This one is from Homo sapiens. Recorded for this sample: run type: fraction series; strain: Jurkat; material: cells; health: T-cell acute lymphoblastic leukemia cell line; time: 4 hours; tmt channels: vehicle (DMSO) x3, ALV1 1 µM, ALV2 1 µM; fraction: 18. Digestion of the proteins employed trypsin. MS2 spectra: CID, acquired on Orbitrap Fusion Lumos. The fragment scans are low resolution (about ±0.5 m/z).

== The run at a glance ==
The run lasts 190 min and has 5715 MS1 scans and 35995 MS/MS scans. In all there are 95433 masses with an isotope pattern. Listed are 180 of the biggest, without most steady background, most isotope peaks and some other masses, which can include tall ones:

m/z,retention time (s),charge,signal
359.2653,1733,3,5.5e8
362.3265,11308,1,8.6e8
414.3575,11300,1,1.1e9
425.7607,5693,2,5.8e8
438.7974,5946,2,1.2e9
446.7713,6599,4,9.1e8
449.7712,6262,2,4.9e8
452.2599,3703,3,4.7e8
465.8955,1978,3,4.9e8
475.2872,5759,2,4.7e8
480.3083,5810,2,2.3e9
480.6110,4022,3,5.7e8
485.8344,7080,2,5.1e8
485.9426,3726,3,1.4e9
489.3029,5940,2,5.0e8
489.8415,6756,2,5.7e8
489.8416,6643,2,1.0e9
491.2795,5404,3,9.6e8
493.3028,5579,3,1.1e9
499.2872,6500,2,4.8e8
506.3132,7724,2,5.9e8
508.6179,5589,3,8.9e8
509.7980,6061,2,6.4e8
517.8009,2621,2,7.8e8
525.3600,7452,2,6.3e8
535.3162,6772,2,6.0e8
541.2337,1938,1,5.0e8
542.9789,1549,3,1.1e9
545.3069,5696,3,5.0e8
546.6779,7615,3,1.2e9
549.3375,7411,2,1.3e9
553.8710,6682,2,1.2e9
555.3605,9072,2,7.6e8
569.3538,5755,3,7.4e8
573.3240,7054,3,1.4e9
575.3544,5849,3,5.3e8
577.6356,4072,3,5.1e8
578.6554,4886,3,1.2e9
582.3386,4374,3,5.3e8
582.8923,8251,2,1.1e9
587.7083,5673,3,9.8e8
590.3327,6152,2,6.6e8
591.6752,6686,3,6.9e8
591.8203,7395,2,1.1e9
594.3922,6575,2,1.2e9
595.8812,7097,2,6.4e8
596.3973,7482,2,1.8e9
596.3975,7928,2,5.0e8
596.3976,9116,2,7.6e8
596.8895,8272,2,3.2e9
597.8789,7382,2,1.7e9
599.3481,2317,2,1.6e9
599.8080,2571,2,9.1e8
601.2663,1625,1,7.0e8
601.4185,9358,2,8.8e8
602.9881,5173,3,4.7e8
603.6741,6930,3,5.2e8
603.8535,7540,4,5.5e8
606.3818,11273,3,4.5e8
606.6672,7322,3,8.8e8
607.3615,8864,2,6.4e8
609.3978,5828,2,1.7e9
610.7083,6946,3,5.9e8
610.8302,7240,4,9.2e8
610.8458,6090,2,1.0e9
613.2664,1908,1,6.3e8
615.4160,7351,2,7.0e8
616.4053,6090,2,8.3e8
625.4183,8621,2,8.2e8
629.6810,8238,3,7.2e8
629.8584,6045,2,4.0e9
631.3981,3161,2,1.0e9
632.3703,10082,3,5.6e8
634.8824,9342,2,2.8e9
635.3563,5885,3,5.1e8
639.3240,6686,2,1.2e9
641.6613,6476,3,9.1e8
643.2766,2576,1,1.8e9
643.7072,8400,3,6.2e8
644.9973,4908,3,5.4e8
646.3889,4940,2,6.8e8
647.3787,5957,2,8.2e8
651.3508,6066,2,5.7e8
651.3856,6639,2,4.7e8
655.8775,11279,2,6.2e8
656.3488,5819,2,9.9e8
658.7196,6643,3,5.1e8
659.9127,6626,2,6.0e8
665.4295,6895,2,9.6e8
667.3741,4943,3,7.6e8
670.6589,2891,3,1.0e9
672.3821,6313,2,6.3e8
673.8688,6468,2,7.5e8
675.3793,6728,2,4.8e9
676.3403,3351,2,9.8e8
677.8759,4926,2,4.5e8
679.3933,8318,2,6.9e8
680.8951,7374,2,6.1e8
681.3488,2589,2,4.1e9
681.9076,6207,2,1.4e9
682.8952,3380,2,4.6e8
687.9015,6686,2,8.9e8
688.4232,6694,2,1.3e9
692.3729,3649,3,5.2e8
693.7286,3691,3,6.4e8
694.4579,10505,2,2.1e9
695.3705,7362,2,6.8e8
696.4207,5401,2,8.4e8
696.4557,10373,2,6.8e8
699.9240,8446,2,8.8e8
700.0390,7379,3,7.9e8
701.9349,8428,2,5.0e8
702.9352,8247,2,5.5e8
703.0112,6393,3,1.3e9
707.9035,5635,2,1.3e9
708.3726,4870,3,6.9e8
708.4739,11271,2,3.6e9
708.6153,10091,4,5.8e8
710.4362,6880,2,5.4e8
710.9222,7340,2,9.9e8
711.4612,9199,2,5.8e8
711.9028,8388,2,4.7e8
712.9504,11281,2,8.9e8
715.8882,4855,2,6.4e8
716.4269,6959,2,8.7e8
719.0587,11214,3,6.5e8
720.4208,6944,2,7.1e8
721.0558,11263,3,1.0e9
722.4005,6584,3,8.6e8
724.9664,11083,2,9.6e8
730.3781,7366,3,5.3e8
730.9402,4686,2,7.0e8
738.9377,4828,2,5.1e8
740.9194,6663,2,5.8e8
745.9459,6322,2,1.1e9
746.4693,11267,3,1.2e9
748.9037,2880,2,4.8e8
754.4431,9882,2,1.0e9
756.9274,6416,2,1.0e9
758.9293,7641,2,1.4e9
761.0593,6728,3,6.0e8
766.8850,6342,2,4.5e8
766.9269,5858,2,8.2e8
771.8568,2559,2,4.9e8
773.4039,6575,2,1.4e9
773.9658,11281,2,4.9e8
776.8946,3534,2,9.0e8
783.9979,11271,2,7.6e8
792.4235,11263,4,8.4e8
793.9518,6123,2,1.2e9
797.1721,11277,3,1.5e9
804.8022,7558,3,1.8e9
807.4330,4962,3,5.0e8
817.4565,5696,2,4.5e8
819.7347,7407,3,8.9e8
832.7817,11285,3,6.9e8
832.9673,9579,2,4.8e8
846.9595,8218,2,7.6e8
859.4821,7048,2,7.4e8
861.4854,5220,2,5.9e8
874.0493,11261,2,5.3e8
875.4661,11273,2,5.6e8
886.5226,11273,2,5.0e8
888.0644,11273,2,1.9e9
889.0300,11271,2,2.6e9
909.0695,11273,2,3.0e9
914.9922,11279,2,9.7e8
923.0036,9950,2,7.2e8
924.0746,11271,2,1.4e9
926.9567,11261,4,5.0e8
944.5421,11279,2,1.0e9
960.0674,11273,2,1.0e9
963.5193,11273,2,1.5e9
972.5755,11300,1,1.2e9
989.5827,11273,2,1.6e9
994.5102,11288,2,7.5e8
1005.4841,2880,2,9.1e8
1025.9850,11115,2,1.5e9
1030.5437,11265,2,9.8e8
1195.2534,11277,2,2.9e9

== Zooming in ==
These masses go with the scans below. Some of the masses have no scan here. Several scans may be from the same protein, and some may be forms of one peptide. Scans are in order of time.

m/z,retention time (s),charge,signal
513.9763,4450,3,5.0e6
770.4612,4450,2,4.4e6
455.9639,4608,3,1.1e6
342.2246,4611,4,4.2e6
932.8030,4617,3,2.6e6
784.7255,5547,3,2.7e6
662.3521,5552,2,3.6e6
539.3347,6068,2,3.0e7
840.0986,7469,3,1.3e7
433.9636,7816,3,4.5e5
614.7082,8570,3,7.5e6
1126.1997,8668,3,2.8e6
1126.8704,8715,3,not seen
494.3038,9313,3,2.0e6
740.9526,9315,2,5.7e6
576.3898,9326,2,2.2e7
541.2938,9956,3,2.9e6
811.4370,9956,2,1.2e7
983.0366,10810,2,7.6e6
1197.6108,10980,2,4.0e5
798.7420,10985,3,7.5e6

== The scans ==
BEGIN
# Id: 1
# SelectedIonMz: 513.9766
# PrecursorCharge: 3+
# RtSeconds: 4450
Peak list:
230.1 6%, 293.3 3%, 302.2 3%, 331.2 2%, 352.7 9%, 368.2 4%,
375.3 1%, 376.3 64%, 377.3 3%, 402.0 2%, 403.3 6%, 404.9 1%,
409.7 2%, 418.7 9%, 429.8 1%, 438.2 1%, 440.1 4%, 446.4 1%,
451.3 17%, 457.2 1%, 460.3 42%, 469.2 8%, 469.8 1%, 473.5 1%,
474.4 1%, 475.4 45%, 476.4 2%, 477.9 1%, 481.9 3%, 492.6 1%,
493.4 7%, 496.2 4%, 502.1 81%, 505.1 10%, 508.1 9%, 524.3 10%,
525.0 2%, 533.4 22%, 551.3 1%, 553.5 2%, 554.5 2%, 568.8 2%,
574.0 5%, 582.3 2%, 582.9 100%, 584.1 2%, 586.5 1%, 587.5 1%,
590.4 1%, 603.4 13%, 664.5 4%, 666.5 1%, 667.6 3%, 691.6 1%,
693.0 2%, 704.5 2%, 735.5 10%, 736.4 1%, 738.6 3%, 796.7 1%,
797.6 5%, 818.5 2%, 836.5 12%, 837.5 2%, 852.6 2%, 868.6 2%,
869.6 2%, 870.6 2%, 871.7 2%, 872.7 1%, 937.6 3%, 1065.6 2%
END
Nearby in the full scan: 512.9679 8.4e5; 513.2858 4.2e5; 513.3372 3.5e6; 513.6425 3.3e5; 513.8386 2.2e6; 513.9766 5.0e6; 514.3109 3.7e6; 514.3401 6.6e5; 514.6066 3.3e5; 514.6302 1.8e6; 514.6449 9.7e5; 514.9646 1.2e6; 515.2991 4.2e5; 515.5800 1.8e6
Proposed peptides:
- (tmt)-GYTLATTQVK(tmt) (0.99)
From: Helicase SRCAP (SRCAP, Q6ZRS2)
Peak identities: 302.2 (y3++), 352.7 (y4++), 368.2 (b5++), 376.3 (y1+), 377.3 (y1+ 13C), 403.3 (y5++), 418.7 (b6++), 460.3 (b7-H2O++), 475.4 (y2+), 476.4 (y2+ 13C), 508.1 (parent-H2O+++), 524.3 (b8-H2O++), 533.4 (b3-H2O+ or b8++), 574.0 (b9-H2O++), 582.9 (b9++), 603.4 (y3+), 664.5 (b4+), 735.5 (b5+), 736.4 (b5+ 13C), 836.5 (b6+), 837.5 (b6+ 13C), 937.6 (b7+)

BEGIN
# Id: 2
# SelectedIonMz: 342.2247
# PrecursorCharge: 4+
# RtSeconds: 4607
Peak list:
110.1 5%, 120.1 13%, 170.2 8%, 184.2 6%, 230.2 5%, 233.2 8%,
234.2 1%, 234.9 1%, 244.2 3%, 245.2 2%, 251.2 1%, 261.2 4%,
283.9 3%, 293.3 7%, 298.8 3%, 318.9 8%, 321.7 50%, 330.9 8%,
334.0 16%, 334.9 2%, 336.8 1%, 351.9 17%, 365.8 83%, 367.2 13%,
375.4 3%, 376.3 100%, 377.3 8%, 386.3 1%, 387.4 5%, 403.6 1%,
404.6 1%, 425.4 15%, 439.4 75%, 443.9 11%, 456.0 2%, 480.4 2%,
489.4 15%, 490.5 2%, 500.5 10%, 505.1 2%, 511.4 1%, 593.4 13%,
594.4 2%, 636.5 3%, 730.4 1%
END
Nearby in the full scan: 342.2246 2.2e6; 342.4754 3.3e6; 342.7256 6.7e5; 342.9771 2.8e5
Proposed peptides:
- (tmt)-HLIHFLK(tmt) (0.99)
From: Spermatogenesis-defective protein 39 homolog (VIPAS39, Q9H9C1)
Peak identities: 110.1 (Imm-H), 120.1 (Imm-F), 184.2 (b1++), 318.9 (y3++), 334.0 (y6+++), 365.8 (b4++), 367.2 (b1+), 376.3 (y1+), 377.3 (y1+ 13C), 387.4 (y4++), 439.4 (b5++), 443.9 (y5++), 480.4 (b2+), 489.4 (y2+), 490.5 (y2+ 13C), 500.5 (y6++), 593.4 (b3+), 594.4 (b3+ 13C), 636.5 (y3+), 730.4 (b4+)

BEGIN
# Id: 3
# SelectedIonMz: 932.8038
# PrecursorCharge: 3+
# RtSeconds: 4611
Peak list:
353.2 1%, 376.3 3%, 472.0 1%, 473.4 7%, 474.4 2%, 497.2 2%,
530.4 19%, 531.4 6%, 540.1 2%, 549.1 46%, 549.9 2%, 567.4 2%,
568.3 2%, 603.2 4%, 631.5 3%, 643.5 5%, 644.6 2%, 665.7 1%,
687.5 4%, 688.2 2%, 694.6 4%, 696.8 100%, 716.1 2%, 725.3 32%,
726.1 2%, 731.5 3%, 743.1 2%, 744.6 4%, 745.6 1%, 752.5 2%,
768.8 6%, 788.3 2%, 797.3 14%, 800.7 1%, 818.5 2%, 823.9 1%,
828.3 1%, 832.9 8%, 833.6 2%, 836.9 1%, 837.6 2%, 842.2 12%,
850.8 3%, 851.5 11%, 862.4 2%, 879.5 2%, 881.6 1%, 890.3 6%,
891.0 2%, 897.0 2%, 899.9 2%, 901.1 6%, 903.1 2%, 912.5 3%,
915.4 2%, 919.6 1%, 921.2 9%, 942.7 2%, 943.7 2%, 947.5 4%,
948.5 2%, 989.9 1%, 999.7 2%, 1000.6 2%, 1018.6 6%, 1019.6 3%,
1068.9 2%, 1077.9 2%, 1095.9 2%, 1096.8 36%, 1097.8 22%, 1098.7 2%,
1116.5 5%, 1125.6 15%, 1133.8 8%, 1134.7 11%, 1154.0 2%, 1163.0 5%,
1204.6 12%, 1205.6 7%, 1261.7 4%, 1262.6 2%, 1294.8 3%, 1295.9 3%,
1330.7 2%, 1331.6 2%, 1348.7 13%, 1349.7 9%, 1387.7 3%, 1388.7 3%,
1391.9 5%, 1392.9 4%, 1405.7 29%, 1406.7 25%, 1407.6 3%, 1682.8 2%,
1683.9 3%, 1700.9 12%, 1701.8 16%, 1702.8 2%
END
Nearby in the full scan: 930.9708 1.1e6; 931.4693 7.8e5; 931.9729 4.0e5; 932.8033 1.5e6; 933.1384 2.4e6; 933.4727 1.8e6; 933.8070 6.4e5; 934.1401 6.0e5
Proposed peptides:
- (tmt)-DEEQSEADAGSGPPTPGPTTLGPK(tmt) (0.99)
From: Helicase SRCAP (SRCAP, Q6ZRS2)
Peak identities: 376.3 (y1+), 473.4 (y2+), 530.4 (y3+), 531.4 (y3+ 13C), 549.1 (y9++), 643.5 (y4+), 644.6 (y4+ 13C), 687.5 (y12-H2O++), 696.8 (y12++), 725.3 (y13++), 731.5 (b4+), 744.6 (y5+), 745.6 (y5+ 13C), 797.3 (y15++), 842.2 (b15-H2O++), 942.7 (y7+), 947.5 (b6+), 948.5 (b6+ 13C), 999.7 (y8+), 1000.6 (y8+ 13C), 1018.6 (b7+), 1019.6 (b7+ 13C), 1096.8 (y9+), 1116.5 (b8-NH3+), 1133.8 (b8+ or b21++), 1204.6 (b9+), 1205.6 (b9+ 13C), 1261.7 (b10+), 1262.6 (b10+ 13C), 1294.8 (y11+), 1330.7 (b11-H2O+), 1331.6 (b11-NH3+), 1348.7 (b11+), 1349.7 (b11+ 13C), 1387.7 (b12-H2O+), 1388.7 (b12-NH3+), 1391.9 (y12+), 1392.9 (y12+ 13C), 1405.7 (b12+), 1406.7 (b12+ 13C), 1682.8 (b15-H2O+), 1683.9 (b15-NH3+), 1700.9 (b15+), 1701.8 (b15+ 13C)

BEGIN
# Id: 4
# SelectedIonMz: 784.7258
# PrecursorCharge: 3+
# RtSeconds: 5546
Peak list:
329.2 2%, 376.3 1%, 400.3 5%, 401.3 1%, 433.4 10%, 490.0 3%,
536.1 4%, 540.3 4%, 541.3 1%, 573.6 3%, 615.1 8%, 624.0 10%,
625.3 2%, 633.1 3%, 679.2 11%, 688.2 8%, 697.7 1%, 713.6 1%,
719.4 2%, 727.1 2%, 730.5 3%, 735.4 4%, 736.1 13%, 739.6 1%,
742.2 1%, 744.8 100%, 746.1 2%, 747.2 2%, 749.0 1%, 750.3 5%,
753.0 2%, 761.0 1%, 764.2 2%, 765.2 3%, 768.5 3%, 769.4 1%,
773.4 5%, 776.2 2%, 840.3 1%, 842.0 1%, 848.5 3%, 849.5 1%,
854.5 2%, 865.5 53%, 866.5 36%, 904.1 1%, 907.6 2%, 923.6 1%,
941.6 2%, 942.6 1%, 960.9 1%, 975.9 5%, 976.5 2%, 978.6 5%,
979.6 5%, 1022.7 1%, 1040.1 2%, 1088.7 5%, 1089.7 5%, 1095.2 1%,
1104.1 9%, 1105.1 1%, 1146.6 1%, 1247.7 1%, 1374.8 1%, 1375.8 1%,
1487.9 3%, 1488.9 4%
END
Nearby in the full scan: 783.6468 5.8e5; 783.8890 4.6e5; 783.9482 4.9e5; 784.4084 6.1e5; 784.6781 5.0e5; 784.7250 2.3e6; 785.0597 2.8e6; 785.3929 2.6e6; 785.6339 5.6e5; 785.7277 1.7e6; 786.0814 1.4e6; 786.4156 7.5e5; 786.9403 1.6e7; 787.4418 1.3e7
Proposed peptides:
- (tmt)-VAPQNDSFGTQLPPMHQQQ (0.99)
From: Far upstream element-binding protein 1 (FUBP1, Q96AE4)
Peak identities: 400.3 (b2+), 401.3 (b2+ 13C), 433.4 (y7++), 490.0 (y8++), 540.3 (y4+), 541.3 (y4+ 13C), 573.6 (b9++), 615.1 (b10-H2O++), 624.0 (b10++ or y11-H2O++), 633.1 (y11++), 679.2 (b11-H2O++), 735.4 (b12-H2O++), 744.8 (b12++), 768.5 (y6+), 769.4 (y6+ 13C), 848.5 (y7-NH3+), 849.5 (y7-NH3+ 13C), 865.5 (y7+), 866.5 (y7+ 13C), 941.6 (b7+), 942.6 (b7+ 13C), 978.6 (y8+), 1088.7 (b8+), 1089.7 (y9-NH3+), 1487.9 (b12+)

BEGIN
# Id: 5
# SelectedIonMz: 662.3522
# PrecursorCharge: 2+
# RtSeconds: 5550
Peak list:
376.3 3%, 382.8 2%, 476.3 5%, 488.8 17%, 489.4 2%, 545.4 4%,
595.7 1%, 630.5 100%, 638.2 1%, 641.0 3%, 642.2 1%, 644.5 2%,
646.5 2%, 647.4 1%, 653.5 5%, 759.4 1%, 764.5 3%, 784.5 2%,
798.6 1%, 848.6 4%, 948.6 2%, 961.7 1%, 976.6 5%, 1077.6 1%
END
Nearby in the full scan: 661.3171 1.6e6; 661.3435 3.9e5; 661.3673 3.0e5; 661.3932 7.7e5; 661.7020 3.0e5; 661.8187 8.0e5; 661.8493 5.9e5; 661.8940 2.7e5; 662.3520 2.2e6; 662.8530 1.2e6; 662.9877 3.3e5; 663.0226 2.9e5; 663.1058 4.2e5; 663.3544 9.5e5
Proposed peptides:
- (tmt)-MDGLLM(ox)VSGR (0.90)
From: Disco-interacting protein 2 homolog B (DIP2B, Q9P265)
Peak identities: 476.3 (b2+), 653.5 (parent-H2O++), 848.6 (y8+)

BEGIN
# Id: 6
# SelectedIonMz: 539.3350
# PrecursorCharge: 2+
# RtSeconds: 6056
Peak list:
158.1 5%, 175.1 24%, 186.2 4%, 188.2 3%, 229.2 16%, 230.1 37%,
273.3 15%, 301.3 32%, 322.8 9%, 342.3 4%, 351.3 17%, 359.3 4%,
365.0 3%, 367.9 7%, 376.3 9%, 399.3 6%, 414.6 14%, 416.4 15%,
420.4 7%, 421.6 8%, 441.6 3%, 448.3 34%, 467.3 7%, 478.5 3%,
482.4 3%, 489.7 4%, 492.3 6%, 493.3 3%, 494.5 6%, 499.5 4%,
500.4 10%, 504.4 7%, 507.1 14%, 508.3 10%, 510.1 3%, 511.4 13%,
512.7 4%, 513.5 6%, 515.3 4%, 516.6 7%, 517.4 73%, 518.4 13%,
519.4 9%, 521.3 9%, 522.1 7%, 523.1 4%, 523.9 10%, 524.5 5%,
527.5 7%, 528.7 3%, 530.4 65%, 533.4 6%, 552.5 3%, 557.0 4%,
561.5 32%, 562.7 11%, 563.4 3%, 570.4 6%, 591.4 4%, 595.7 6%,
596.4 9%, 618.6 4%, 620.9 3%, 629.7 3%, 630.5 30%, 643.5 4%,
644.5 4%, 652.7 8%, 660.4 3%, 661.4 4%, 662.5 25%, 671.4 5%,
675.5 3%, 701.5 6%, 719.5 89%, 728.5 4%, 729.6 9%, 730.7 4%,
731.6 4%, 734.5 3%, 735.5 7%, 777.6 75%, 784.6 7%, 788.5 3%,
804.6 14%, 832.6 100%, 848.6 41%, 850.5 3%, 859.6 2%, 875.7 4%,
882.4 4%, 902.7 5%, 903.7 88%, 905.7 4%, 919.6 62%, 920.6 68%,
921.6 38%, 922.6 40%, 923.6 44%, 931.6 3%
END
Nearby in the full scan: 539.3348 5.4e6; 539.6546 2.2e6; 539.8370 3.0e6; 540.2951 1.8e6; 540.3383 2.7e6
Proposed peptides:
- (tmt)-AFLTGLAR (0.99)
From: DNA-directed DNA/RNA polymerase mu (POLM, Q9NP87)
Peak identities: 175.1 (y1+), 229.2 (y2-NH3+), 273.3 (a1+), 301.3 (b1+), 342.3 (y3-NH3+), 359.3 (y3+), 416.4 (y4+), 420.4 (a2+), 448.3 (b2+), 499.5 (y5-H2O+), 500.4 (y5-NH3+), 517.4 (y5+), 518.4 (y5+ 13C), 530.4 (parent-H2O++), 533.4 (a3+), 561.5 (b3+), 630.5 (y6+), 644.5 (b4-H2O+), 662.5 (b4+), 701.5 (b5-H2O+), 719.5 (b5+), 777.6 (y7+), 804.6 (a6+), 832.6 (b6+), 875.7 (a7+), 903.7 (b7+)

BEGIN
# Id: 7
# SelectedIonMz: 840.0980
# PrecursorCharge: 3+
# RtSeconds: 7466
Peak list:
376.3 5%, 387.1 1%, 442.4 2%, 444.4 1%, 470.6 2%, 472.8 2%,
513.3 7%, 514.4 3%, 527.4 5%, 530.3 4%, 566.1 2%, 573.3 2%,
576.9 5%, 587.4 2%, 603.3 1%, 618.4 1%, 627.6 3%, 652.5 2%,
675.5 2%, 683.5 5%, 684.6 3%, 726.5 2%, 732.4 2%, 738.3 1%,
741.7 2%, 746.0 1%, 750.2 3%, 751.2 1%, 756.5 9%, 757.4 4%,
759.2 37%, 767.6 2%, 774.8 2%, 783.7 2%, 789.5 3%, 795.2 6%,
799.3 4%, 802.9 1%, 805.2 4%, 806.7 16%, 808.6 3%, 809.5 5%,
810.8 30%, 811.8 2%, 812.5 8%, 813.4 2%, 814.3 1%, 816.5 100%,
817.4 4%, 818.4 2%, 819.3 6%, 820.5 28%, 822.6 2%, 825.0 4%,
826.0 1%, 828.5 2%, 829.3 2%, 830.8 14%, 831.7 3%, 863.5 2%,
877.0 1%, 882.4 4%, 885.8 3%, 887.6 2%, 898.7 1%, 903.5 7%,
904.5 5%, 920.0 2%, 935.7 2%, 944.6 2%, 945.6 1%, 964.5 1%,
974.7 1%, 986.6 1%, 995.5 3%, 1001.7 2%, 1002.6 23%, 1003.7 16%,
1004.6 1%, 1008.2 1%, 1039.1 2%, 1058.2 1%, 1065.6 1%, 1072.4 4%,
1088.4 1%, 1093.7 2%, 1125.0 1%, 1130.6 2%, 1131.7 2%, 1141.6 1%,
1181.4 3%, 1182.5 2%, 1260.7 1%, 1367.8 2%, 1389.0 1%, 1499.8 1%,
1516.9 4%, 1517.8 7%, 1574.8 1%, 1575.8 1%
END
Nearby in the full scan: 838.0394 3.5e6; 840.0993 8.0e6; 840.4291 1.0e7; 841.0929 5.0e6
Proposed peptides:
- (tmt)-NVSPEFVPC(cam)EGEGGFGLHK(tmt) (0.99)
From: Centrosomal protein of 152 kDa (CEP152, O94986)
Peak identities: 376.3 (y1+), 530.3 (b3+), 566.1 (y9++), 683.5 (y4+), 756.5 (b5+), 757.4 (b5+ 13C), 759.2 (y12++), 808.6 (y13++), 812.5 (y5-H2O+), 813.4 (y5-H2O+ 13C), 816.5 (b13++), 830.8 (y5+), 831.7 (y5+ 13C), 903.5 (b6+), 904.5 (b6+ 13C), 944.6 (y7+), 945.6 (y7+ 13C), 1002.6 (b7+), 1130.6 (y9+), 1131.7 (y9+ 13C), 1516.9 (y12+)

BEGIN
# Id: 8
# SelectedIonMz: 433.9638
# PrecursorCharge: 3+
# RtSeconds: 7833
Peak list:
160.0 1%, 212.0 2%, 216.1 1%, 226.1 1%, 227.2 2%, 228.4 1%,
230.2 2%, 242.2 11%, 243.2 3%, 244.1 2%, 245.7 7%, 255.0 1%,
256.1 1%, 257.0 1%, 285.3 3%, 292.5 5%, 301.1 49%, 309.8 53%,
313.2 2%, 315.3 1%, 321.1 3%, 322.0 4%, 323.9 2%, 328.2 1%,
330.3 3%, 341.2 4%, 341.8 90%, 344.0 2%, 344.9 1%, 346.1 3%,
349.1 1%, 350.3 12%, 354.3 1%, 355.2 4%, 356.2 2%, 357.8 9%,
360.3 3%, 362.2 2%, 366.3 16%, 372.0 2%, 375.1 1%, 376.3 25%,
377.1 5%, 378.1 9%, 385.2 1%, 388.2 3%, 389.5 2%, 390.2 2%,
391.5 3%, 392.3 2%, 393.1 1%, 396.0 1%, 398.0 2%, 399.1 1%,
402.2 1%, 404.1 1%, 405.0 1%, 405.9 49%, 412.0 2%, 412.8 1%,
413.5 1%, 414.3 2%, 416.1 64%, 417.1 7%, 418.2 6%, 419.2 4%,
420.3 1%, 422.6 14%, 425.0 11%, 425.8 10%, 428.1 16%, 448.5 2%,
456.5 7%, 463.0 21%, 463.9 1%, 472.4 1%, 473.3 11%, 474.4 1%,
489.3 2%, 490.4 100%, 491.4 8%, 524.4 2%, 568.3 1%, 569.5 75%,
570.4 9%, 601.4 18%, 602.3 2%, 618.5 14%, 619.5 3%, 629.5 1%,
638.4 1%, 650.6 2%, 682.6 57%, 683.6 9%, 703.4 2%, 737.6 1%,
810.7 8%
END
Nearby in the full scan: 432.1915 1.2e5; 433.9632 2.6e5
Proposed peptides:
- (tmt)-ILILQNK(tmt) (0.40)
- (tmt)-LILLQNK(tmt) (0.30)
- (tmt)-LLLIQNK(tmt) (0.30)
Leucine and isoleucine cannot be told apart here.
From: Eukaryotic translation initiation factor 2 subunit 3 (EIF2S3, P41091) (or a close relative)
Peak identities, taking the likeliest candidate: 245.7 (y2++), 309.8 (y3++), 341.8 (b4++), 366.3 (y4++), 376.3 (y1+), 377.1 (y1+ 13C), 405.9 (b5++), 422.6 (y5++), 428.1 (parent-H2O+++), 456.5 (b2+), 463.0 (b6++), 473.3 (y2-NH3+), 474.4 (y2-NH3+ 13C), 490.4 (y2+), 491.4 (y2+ 13C), 569.5 (b3+), 570.4 (b3+ 13C), 601.4 (y3-NH3+), 602.3 (y3-NH3+ 13C), 618.5 (y3+), 619.5 (y3+ 13C), 682.6 (b4+), 683.6 (b4+ 13C), 810.7 (b5+)

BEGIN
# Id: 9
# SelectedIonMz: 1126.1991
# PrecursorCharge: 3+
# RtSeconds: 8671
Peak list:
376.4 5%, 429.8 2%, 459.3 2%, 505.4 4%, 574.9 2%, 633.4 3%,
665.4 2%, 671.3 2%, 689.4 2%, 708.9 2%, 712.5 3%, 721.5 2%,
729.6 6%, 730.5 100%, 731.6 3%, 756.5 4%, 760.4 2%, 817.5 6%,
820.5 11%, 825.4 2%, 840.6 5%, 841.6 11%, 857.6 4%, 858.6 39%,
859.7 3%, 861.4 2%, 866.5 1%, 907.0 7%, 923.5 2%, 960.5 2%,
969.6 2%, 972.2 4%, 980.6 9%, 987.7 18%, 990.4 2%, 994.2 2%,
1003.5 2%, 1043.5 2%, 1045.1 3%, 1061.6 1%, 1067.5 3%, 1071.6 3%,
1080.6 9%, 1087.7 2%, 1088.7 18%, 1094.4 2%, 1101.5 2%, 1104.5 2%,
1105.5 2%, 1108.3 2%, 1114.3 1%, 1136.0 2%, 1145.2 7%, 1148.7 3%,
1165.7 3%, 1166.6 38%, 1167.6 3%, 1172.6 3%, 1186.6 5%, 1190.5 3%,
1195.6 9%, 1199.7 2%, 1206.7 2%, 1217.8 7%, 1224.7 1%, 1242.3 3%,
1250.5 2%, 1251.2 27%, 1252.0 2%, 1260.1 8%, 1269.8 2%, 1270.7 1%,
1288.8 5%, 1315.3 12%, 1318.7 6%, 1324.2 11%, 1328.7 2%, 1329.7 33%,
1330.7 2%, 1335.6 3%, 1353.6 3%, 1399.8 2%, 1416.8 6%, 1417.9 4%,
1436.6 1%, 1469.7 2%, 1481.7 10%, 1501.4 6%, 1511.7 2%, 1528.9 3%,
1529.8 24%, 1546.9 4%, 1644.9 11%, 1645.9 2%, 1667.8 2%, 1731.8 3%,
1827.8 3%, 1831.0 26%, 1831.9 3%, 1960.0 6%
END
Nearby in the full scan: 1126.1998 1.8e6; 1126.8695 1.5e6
Proposed peptides:
- (tmt)-MSGTDVC(cam)SVYSLDSVEEAETEQPQEK(tmt) (0.99)
From: SH3 domain and tetratricopeptide repeat-containing protein 1 (SH3TC1, Q8TE82)
Peak identities: 376.4 (y1+), 633.4 (y3+), 712.5 (y4-H2O+), 721.5 (b5+), 730.5 (y4+), 731.6 (y4+ 13C), 820.5 (b6+), 840.6 (y5-H2O+), 841.6 (y5-NH3+), 857.6 (b14-H2O++), 858.6 (y5+), 859.7 (y5+ 13C), 907.0 (b15-H2O++), 980.6 (b7+), 987.7 (y6+), 1045.1 (b17++), 1067.5 (b8+), 1080.6 (b18++), 1088.7 (y7+), 1145.2 (b19++), 1148.7 (b9-H2O+), 1166.6 (b9+), 1167.6 (b9+ 13C), 1186.6 (b20-H2O++), 1195.6 (b20++), 1217.8 (y8+), 1251.2 (b21-H2O++), 1260.1 (b21++), 1288.8 (y9+), 1315.3 (b22-H2O++), 1324.2 (b22++), 1328.7 (y21++), 1329.7 (b10+), 1330.7 (b10+ 13C), 1416.8 (b11+), 1501.4 (b25++), 1511.7 (b12-H2O+), 1528.9 (y11-H2O+), 1529.8 (b12+), 1546.9 (y11+), 1644.9 (b13+), 1731.8 (b14+), 1831.0 (b15+), 1831.9 (b15+ 13C), 1960.0 (b16+)

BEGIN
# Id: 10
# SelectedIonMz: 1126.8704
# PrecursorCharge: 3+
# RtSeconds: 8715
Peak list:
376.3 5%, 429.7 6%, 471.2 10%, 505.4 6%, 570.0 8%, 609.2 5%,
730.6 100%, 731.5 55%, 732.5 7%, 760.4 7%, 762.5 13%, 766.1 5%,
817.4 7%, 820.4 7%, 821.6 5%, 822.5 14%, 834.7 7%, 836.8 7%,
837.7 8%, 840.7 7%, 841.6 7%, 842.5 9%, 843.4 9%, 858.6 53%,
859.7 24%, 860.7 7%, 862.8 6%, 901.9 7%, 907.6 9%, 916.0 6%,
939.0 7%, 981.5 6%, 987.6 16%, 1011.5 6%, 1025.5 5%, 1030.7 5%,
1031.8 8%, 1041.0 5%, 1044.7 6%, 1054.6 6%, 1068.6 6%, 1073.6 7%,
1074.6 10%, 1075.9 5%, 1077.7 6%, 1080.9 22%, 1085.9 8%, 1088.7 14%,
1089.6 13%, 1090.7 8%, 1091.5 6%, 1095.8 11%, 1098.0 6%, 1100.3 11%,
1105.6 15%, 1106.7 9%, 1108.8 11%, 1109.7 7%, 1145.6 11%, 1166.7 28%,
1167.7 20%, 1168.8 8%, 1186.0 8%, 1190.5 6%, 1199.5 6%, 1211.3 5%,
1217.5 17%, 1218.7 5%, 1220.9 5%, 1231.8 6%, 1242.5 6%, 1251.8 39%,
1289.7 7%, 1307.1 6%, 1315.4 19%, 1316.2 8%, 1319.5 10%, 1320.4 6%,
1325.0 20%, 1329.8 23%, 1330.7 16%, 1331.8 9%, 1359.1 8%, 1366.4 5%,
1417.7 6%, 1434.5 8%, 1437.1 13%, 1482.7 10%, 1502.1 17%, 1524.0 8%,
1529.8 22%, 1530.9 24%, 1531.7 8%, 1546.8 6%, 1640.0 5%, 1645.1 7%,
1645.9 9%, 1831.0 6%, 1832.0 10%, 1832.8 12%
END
Proposed peptides:
- (tmt)-MSGTDVC(cam)SVYSLDSVEEAETEQPQEK(tmt) at M+2 (0.99)
From: SH3 domain and tetratricopeptide repeat-containing protein 1 (SH3TC1, Q8TE82)
Peak identities: 376.3 (y1+), 730.6 (y4+), 731.5 (y4+ 13C), 820.4 (b6+), 840.7 (y5-H2O+), 858.6 (y5+), 859.7 (y5+ 13C), 987.6 (y6+), 1080.9 (b18++), 1088.7 (y7+), 1166.7 (b9+), 1167.7 (b9+ 13C), 1315.4 (b22-H2O++), 1329.8 (b10+), 1330.7 (b10+ 13C), 1437.1 (y23++ or b24++), 1529.8 (b12+), 1530.9 (b12+ 13C), 1546.8 (y11+), 1645.9 (y12+), 1831.0 (b15+)

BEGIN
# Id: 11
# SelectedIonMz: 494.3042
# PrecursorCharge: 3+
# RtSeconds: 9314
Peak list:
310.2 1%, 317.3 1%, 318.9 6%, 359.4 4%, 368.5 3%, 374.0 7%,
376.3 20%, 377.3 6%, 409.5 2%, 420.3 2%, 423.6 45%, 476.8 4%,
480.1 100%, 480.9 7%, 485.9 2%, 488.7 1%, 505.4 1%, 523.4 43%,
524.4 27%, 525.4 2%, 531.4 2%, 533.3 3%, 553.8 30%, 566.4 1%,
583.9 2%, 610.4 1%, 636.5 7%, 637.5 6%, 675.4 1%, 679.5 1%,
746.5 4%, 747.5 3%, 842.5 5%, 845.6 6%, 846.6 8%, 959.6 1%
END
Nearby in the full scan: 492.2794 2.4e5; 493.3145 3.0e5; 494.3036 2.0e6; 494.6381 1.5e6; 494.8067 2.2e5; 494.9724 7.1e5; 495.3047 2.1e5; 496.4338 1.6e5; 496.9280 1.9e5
Proposed peptides:
- (tmt)-M(ox)GAGIAVLFK(tmt) (0.99)
From: ADP-ribose glycohydrolase OARD1 (OARD1, Q9Y530)
Peak identities: 318.9 (y3++), 368.5 (y4++), 376.3 (y1+), 377.3 (b1+), 423.6 (b7++), 480.1 (b8++), 523.4 (y2+), 553.8 (b9++), 636.5 (y3+), 675.4 (b5+), 746.5 (b6+), 845.6 (b7+)

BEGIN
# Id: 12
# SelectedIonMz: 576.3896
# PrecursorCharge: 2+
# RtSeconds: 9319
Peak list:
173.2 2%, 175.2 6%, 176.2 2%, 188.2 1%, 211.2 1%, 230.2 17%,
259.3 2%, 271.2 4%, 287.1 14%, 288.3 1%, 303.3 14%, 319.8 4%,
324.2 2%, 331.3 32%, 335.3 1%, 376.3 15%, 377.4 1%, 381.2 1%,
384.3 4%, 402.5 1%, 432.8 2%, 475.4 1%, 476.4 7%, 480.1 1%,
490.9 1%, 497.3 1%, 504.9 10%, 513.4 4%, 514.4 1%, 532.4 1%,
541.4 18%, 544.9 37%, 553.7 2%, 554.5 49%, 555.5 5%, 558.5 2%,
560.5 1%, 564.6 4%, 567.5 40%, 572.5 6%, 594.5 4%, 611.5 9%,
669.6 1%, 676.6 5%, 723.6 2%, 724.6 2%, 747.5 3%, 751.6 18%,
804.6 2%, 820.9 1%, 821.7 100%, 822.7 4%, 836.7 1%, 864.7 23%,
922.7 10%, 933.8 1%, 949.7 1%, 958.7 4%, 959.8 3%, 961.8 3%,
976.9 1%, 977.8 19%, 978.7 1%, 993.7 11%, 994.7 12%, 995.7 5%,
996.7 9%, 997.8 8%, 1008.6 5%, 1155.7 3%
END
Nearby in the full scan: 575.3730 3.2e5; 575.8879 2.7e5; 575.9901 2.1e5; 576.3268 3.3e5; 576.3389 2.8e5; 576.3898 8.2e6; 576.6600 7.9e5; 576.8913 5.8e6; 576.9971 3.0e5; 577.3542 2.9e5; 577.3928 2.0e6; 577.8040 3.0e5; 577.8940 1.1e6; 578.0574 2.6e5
Proposed peptides:
- (tmt)-TPIPLLLR (0.99)
From: Helicase SRCAP (SRCAP, Q6ZRS2)
Peak identities: 175.2 (y1+), 271.2 (y2-NH3+), 303.3 (a1+), 331.3 (b1+), 384.3 (y3-NH3+), 513.4 (a3+), 541.4 (b3+), 567.5 (parent-H2O++), 594.5 (y5-NH3+), 611.5 (y5+), 751.6 (b5+), 821.7 (y7+), 822.7 (y7+ 13C), 864.7 (b6+), 977.8 (b7+), 978.7 (b7+ 13C)

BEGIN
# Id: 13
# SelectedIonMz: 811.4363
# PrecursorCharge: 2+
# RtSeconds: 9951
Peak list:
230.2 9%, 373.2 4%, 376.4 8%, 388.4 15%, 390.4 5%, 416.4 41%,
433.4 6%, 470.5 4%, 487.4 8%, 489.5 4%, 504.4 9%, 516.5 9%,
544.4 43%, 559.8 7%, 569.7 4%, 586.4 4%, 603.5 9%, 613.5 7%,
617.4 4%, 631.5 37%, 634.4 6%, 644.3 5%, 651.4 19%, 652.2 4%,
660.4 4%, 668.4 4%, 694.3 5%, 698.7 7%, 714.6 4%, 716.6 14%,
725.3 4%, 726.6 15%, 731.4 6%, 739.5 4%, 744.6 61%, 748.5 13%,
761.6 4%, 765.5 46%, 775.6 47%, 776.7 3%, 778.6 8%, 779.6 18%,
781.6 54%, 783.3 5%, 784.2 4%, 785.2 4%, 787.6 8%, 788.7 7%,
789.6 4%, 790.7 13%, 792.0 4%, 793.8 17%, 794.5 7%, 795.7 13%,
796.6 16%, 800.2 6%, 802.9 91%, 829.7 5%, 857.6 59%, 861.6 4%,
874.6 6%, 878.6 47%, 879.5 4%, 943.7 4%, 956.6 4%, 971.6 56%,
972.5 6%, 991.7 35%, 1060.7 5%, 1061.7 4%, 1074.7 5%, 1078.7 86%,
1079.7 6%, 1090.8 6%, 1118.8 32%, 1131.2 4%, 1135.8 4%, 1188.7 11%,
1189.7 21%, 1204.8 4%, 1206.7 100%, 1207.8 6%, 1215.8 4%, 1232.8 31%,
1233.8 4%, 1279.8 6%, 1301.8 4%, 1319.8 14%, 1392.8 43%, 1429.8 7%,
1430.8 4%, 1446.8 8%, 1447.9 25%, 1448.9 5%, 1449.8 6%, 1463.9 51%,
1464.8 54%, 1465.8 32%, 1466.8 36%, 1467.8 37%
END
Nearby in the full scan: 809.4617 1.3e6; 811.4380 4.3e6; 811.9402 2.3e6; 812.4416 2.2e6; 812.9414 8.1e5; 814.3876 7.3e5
Proposed peptides:
- (tmt)-WQSLLNFNSQR (0.99)
From: Helicase SRCAP (SRCAP, Q6ZRS2)
Peak identities: 373.2 (y3-NH3+), 388.4 (a1+), 390.4 (y3+), 416.4 (b1+), 487.4 (y4-NH3+ or y8-H2O++), 504.4 (y4+), 516.5 (a2+), 544.4 (b2+), 603.5 (a3+), 613.5 (b3-H2O+), 631.5 (b3+), 634.4 (y5-NH3+), 651.4 (y5+), 716.6 (a4+), 726.6 (b4-H2O+), 744.6 (b4+), 748.5 (y6-NH3+), 765.5 (y6+), 857.6 (b5+), 861.6 (y7-NH3+), 878.6 (y7+), 879.5 (y7+ 13C), 943.7 (a6+), 971.6 (b6+), 972.5 (b6+ 13C), 991.7 (y8+), 1060.7 (y9-H2O+), 1078.7 (y9+), 1079.7 (y9+ 13C), 1090.8 (a7+), 1118.8 (b7+), 1188.7 (y10-H2O+), 1189.7 (y10-NH3+), 1204.8 (a8+), 1206.7 (y10+), 1207.8 (y10+ 13C), 1215.8 (b8-NH3+), 1232.8 (b8+), 1233.8 (b8+ 13C), 1301.8 (b9-H2O+), 1319.8 (b9+), 1429.8 (b10-H2O+), 1447.9 (b10+), 1448.9 (b10+ 13C)

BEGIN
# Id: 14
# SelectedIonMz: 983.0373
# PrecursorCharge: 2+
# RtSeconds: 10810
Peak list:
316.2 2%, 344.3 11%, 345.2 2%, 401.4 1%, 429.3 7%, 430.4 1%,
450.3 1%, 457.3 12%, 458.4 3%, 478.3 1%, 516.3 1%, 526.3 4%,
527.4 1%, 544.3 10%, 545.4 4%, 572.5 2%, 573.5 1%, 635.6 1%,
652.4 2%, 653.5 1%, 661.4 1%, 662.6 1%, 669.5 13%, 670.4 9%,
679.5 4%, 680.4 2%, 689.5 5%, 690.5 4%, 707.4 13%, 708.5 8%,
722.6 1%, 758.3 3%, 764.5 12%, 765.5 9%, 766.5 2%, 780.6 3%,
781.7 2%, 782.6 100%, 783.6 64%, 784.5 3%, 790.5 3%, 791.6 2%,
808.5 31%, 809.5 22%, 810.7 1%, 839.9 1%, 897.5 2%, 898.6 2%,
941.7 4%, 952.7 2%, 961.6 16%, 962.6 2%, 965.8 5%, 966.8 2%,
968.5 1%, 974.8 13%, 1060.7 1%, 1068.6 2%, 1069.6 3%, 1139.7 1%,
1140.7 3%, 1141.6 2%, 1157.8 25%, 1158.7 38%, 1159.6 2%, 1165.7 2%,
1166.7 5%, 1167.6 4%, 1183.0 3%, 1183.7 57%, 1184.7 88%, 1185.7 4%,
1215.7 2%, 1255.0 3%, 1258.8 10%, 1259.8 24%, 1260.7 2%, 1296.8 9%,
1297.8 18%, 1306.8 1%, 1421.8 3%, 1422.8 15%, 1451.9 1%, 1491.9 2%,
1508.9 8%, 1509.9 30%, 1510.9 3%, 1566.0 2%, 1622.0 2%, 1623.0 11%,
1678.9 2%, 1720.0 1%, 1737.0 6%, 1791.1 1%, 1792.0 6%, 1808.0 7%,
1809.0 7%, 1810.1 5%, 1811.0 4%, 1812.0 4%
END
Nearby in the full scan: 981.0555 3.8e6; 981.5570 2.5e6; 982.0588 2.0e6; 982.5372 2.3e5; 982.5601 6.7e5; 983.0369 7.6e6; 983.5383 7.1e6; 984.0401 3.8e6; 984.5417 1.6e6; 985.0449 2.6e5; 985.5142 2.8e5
Proposed peptides:
- (tmt)-NISYTPYDLPGNLLR (0.99)
From: Leucine-rich repeat-containing protein 58 (LRRC58, Q96CX6)
Peak identities: 344.3 (b1+), 429.3 (a2+), 457.3 (b2+), 458.4 (b2+ 13C), 526.3 (b3-H2O+), 544.3 (b3+), 545.4 (b3+ 13C), 572.5 (y5+), 573.5 (y5+ 13C), 652.4 (y6-NH3+), 669.5 (y6+), 679.5 (a4+), 689.5 (b4-H2O+), 707.4 (b4+), 764.5 (y7-H2O+), 780.6 (a5+), 782.6 (y7+), 783.6 (y7+ 13C), 790.5 (b5-H2O+), 808.5 (b5+), 897.5 (y8+), 1068.6 (b7+), 1140.7 (y10-NH3+), 1141.6 (y10-NH3+ 13C), 1157.8 (y10+), 1166.7 (b8-NH3+), 1167.6 (b8-NH3+ 13C), 1183.7 (b8+), 1258.8 (y11+), 1296.8 (b9+), 1421.8 (y12+), 1422.8 (a11+), 1491.9 (y13-NH3+), 1508.9 (y13+), 1791.1 (b14+)

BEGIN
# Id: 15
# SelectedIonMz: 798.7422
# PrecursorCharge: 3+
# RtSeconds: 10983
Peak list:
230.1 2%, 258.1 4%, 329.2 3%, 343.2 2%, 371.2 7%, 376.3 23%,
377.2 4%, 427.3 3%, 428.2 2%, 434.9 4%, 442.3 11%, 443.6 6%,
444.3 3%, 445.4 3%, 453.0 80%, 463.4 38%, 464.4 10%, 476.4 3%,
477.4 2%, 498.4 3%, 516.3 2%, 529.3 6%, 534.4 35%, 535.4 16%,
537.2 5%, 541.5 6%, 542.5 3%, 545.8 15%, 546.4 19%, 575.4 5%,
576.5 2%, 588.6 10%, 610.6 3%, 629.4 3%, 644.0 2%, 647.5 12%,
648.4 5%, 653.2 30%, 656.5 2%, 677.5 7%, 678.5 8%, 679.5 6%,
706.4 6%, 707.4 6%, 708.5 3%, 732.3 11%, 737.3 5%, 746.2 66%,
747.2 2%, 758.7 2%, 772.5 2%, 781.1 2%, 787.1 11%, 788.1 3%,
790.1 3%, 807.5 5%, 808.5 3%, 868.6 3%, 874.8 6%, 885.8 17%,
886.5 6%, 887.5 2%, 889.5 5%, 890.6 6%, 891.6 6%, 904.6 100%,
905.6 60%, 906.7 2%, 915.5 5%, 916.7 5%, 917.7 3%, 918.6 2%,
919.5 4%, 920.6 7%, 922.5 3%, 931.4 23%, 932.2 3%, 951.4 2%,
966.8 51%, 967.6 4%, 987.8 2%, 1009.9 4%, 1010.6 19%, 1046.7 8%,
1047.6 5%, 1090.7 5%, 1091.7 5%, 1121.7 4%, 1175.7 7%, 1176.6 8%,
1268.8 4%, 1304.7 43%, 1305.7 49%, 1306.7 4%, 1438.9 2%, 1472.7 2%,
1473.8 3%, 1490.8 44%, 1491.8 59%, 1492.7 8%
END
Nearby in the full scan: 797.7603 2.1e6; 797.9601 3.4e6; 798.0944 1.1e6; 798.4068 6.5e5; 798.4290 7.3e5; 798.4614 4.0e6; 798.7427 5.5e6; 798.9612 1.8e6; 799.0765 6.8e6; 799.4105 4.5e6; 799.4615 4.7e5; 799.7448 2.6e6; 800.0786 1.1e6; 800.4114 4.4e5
Proposed peptides:
- (tmt)-VIVDGSDMEEWPC(cam)IASK(tmt) (0.99)
From: Trinucleotide repeat-containing gene 6B protein (TNRC6B, Q9UPQ9)
Peak identities: 329.2 (b1+), 376.3 (y1+), 377.2 (y1+ 13C), 442.3 (b2+), 453.0 (y6++), 463.4 (y2+), 464.4 (y2+ 13C), 516.3 (y3-H2O+), 534.4 (y3+), 535.4 (y3+ 13C), 541.5 (b3+), 542.5 (b3+ 13C), 545.8 (y7++), 588.6 (b9++), 647.5 (y4+), 648.4 (y4+ 13C), 653.2 (b10++), 656.5 (b4+), 746.2 (b11++), 807.5 (y5+), 886.5 (y6-H2O+), 904.6 (y6+), 905.6 (y6+ 13C), 915.5 (b7+), 931.4 (b14++), 966.8 (b15++), 1046.7 (b8+), 1047.6 (b8+ 13C), 1090.7 (y7+), 1175.7 (b9+), 1304.7 (b10+), 1472.7 (b11-H2O+), 1490.8 (b11+)

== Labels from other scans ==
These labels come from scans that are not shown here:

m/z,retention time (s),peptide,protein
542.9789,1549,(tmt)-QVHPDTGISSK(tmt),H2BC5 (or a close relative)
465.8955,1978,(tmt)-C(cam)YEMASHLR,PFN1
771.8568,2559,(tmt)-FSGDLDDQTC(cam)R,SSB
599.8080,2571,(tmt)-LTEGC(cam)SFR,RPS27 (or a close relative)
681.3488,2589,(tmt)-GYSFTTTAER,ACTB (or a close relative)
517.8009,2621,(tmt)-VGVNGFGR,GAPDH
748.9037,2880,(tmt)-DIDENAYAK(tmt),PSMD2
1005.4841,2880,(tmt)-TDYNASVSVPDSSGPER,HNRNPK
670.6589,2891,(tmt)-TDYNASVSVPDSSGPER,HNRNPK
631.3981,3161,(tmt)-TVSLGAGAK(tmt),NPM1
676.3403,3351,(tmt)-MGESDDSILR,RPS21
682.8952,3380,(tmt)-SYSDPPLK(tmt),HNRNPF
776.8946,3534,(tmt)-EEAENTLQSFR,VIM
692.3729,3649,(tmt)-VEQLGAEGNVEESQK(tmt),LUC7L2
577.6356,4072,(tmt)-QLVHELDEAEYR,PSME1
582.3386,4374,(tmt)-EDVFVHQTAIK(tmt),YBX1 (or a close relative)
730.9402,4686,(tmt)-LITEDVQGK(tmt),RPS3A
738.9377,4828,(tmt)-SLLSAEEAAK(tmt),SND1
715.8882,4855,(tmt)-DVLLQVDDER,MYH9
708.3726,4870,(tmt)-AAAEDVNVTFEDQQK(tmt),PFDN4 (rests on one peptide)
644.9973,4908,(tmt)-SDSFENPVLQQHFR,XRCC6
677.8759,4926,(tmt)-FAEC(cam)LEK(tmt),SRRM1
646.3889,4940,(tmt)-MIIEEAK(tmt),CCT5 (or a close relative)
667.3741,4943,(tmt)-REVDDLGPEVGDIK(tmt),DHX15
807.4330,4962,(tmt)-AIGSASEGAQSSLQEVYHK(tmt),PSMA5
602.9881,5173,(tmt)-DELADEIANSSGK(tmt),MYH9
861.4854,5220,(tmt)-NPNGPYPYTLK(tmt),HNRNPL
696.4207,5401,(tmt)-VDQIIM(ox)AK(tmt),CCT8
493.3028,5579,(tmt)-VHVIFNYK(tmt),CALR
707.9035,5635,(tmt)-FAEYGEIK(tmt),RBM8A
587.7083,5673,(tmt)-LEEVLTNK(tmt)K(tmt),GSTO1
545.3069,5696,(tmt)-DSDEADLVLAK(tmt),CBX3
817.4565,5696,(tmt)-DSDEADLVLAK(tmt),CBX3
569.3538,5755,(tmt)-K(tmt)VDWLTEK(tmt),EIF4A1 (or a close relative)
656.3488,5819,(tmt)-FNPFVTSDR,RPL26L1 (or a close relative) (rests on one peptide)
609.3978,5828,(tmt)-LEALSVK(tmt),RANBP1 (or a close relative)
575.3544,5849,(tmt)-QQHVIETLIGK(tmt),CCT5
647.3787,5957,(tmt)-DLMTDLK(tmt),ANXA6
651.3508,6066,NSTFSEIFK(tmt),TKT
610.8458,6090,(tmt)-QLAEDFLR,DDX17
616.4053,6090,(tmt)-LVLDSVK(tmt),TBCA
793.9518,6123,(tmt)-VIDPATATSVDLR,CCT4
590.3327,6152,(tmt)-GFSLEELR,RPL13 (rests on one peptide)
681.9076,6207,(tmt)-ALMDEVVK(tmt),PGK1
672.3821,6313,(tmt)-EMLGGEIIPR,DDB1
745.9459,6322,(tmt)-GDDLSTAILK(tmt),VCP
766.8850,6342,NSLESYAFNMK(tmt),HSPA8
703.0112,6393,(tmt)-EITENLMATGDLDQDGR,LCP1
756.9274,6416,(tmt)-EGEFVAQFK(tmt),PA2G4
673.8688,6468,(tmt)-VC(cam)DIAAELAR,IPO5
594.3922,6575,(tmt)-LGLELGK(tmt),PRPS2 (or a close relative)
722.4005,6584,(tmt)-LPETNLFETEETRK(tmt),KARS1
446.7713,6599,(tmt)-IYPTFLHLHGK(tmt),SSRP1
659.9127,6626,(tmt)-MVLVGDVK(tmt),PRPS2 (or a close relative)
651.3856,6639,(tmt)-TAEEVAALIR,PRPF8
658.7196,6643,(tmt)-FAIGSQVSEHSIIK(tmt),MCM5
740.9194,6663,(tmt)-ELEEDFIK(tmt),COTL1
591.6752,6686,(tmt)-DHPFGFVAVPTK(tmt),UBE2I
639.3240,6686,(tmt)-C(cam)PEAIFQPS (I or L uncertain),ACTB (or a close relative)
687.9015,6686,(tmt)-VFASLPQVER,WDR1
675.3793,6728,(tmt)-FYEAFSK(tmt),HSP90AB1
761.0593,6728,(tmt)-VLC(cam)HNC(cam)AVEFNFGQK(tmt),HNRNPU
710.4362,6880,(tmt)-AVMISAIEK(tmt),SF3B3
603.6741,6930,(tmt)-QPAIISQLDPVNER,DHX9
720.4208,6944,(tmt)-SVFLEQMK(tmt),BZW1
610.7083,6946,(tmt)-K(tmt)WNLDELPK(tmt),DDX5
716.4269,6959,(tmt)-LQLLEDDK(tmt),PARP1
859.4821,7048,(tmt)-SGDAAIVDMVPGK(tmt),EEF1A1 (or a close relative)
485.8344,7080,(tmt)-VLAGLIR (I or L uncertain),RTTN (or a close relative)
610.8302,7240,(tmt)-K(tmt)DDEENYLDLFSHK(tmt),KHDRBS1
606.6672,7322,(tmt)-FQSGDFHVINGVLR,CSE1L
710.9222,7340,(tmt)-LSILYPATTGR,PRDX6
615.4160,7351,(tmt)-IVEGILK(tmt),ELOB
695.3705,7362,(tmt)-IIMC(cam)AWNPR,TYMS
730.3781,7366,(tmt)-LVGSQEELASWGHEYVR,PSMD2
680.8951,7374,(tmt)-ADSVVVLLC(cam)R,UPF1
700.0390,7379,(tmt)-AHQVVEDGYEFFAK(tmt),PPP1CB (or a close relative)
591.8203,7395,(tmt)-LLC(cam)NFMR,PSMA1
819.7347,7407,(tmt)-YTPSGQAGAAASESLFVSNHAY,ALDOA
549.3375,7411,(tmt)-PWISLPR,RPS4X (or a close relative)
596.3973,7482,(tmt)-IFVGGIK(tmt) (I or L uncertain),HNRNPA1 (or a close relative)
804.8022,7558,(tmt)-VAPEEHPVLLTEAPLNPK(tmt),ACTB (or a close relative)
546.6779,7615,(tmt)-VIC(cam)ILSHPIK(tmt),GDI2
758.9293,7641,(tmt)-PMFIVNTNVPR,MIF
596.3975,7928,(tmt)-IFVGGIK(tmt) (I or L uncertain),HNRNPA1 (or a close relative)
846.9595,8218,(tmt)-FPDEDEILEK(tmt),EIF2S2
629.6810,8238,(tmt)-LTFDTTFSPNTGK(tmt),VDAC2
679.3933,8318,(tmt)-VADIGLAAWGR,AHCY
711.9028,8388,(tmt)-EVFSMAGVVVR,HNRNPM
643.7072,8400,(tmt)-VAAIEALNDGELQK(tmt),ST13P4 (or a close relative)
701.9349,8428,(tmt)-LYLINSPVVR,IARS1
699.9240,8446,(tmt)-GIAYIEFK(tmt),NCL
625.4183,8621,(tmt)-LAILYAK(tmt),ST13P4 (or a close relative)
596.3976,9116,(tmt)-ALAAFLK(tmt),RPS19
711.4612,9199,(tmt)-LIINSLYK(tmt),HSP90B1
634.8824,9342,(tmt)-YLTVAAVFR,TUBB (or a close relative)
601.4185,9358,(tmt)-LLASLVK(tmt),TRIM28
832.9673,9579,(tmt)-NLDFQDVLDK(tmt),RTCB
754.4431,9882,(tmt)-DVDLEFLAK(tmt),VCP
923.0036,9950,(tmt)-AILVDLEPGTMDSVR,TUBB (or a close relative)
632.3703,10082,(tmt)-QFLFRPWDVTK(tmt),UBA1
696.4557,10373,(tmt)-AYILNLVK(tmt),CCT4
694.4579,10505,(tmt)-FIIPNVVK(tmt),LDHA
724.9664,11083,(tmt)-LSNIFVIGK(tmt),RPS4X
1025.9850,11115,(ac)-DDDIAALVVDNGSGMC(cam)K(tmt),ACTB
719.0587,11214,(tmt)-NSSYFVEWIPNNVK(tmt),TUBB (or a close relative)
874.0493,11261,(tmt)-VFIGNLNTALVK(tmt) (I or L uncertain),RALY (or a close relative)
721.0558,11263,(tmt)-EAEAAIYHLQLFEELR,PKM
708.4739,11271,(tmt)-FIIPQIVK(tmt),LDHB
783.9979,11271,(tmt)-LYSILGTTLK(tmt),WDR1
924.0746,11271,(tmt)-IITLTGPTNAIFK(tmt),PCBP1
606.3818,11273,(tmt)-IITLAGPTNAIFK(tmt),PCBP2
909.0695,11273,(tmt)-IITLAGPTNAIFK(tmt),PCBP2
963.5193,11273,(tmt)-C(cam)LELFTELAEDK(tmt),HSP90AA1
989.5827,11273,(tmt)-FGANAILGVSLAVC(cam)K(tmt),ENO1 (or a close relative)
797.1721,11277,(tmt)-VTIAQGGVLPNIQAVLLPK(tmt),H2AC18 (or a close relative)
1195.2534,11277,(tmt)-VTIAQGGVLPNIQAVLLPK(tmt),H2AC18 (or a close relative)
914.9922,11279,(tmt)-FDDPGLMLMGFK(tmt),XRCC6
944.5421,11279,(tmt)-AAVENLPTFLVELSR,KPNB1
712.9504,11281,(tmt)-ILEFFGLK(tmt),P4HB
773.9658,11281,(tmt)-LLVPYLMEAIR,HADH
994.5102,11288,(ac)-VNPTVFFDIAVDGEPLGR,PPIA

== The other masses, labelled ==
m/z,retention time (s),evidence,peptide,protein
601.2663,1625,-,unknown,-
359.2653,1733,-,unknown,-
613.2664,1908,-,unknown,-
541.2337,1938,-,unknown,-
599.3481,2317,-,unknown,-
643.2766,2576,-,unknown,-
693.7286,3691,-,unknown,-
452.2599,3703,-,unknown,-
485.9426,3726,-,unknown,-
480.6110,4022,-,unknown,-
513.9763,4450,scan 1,(tmt)-GYTLATTQVK(tmt),SRCAP
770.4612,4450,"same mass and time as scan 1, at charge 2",(tmt)-GYTLATTQVK(tmt),SRCAP
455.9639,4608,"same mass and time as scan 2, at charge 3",(tmt)-HLIHFLK(tmt),VIPAS39
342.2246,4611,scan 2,(tmt)-HLIHFLK(tmt),VIPAS39
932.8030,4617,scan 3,(tmt)-DEEQSEADAGSGPPTPGPTTLGPK(tmt),SRCAP
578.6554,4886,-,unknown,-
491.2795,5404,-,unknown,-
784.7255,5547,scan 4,(tmt)-VAPQNDSFGTQLPPMHQQQ,FUBP1
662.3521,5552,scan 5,(tmt)-MDGLLM(ox)VSGR,DIP2B
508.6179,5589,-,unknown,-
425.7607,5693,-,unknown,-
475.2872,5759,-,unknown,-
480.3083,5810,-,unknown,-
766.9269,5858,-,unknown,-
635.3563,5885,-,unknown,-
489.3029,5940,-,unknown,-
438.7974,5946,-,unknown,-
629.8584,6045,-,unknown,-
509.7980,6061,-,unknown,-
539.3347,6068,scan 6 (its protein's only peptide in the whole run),(tmt)-AFLTGLAR,POLM (rests on one peptide)
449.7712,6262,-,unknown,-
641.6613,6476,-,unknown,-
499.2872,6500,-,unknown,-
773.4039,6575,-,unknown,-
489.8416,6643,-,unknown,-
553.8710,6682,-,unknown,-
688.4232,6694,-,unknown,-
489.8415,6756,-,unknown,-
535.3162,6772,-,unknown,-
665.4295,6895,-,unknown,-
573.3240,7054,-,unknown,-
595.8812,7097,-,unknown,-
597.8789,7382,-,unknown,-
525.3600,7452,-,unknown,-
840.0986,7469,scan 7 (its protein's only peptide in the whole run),(tmt)-NVSPEFVPC(cam)EGEGGFGLHK(tmt),CEP152 (rests on one peptide)
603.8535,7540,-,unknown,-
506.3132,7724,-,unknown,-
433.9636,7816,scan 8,(tmt)-ILILQNK(tmt) (I or L uncertain),EIF2S3 (or a close relative)
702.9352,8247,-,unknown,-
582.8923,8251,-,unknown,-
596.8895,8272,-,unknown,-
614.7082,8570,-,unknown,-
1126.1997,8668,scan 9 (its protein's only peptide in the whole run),(tmt)-MSGTDVC(cam)SVYSLDSVEEAETEQPQEK(tmt),SH3TC1 (rests on one peptide)
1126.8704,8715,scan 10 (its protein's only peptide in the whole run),(tmt)-MSGTDVC(cam)SVYSLDSVEEAETEQPQEK(tmt) at M+2,SH3TC1 (rests on one peptide)
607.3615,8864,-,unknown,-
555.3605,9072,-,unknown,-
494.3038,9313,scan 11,(tmt)-M(ox)GAGIAVLFK(tmt),OARD1
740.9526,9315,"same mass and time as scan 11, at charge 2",(tmt)-M(ox)GAGIAVLFK(tmt),OARD1
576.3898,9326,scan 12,(tmt)-TPIPLLLR,SRCAP
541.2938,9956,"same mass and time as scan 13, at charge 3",(tmt)-WQSLLNFNSQR,SRCAP
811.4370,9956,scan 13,(tmt)-WQSLLNFNSQR,SRCAP
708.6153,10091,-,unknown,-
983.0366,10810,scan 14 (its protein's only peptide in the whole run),(tmt)-NISYTPYDLPGNLLR,LRRC58 (rests on one peptide)
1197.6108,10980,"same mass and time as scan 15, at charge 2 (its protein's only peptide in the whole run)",(tmt)-VIVDGSDMEEWPC(cam)IASK(tmt),TNRC6B (rests on one peptide)
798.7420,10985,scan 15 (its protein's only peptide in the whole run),(tmt)-VIVDGSDMEEWPC(cam)IASK(tmt),TNRC6B (rests on one peptide)
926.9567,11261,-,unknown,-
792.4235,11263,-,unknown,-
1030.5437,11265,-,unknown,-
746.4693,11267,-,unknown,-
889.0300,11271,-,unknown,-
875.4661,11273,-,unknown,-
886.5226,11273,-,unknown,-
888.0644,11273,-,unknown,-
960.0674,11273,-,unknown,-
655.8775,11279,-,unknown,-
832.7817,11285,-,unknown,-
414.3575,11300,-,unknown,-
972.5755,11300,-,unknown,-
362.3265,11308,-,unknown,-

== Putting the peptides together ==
- Scans 1, 3, 12 and 13: 4 peptides of Helicase SRCAP (SRCAP, Q6ZRS2). These scans cover residues 558-581, 598-615 and 759-769 of its 3230 residues.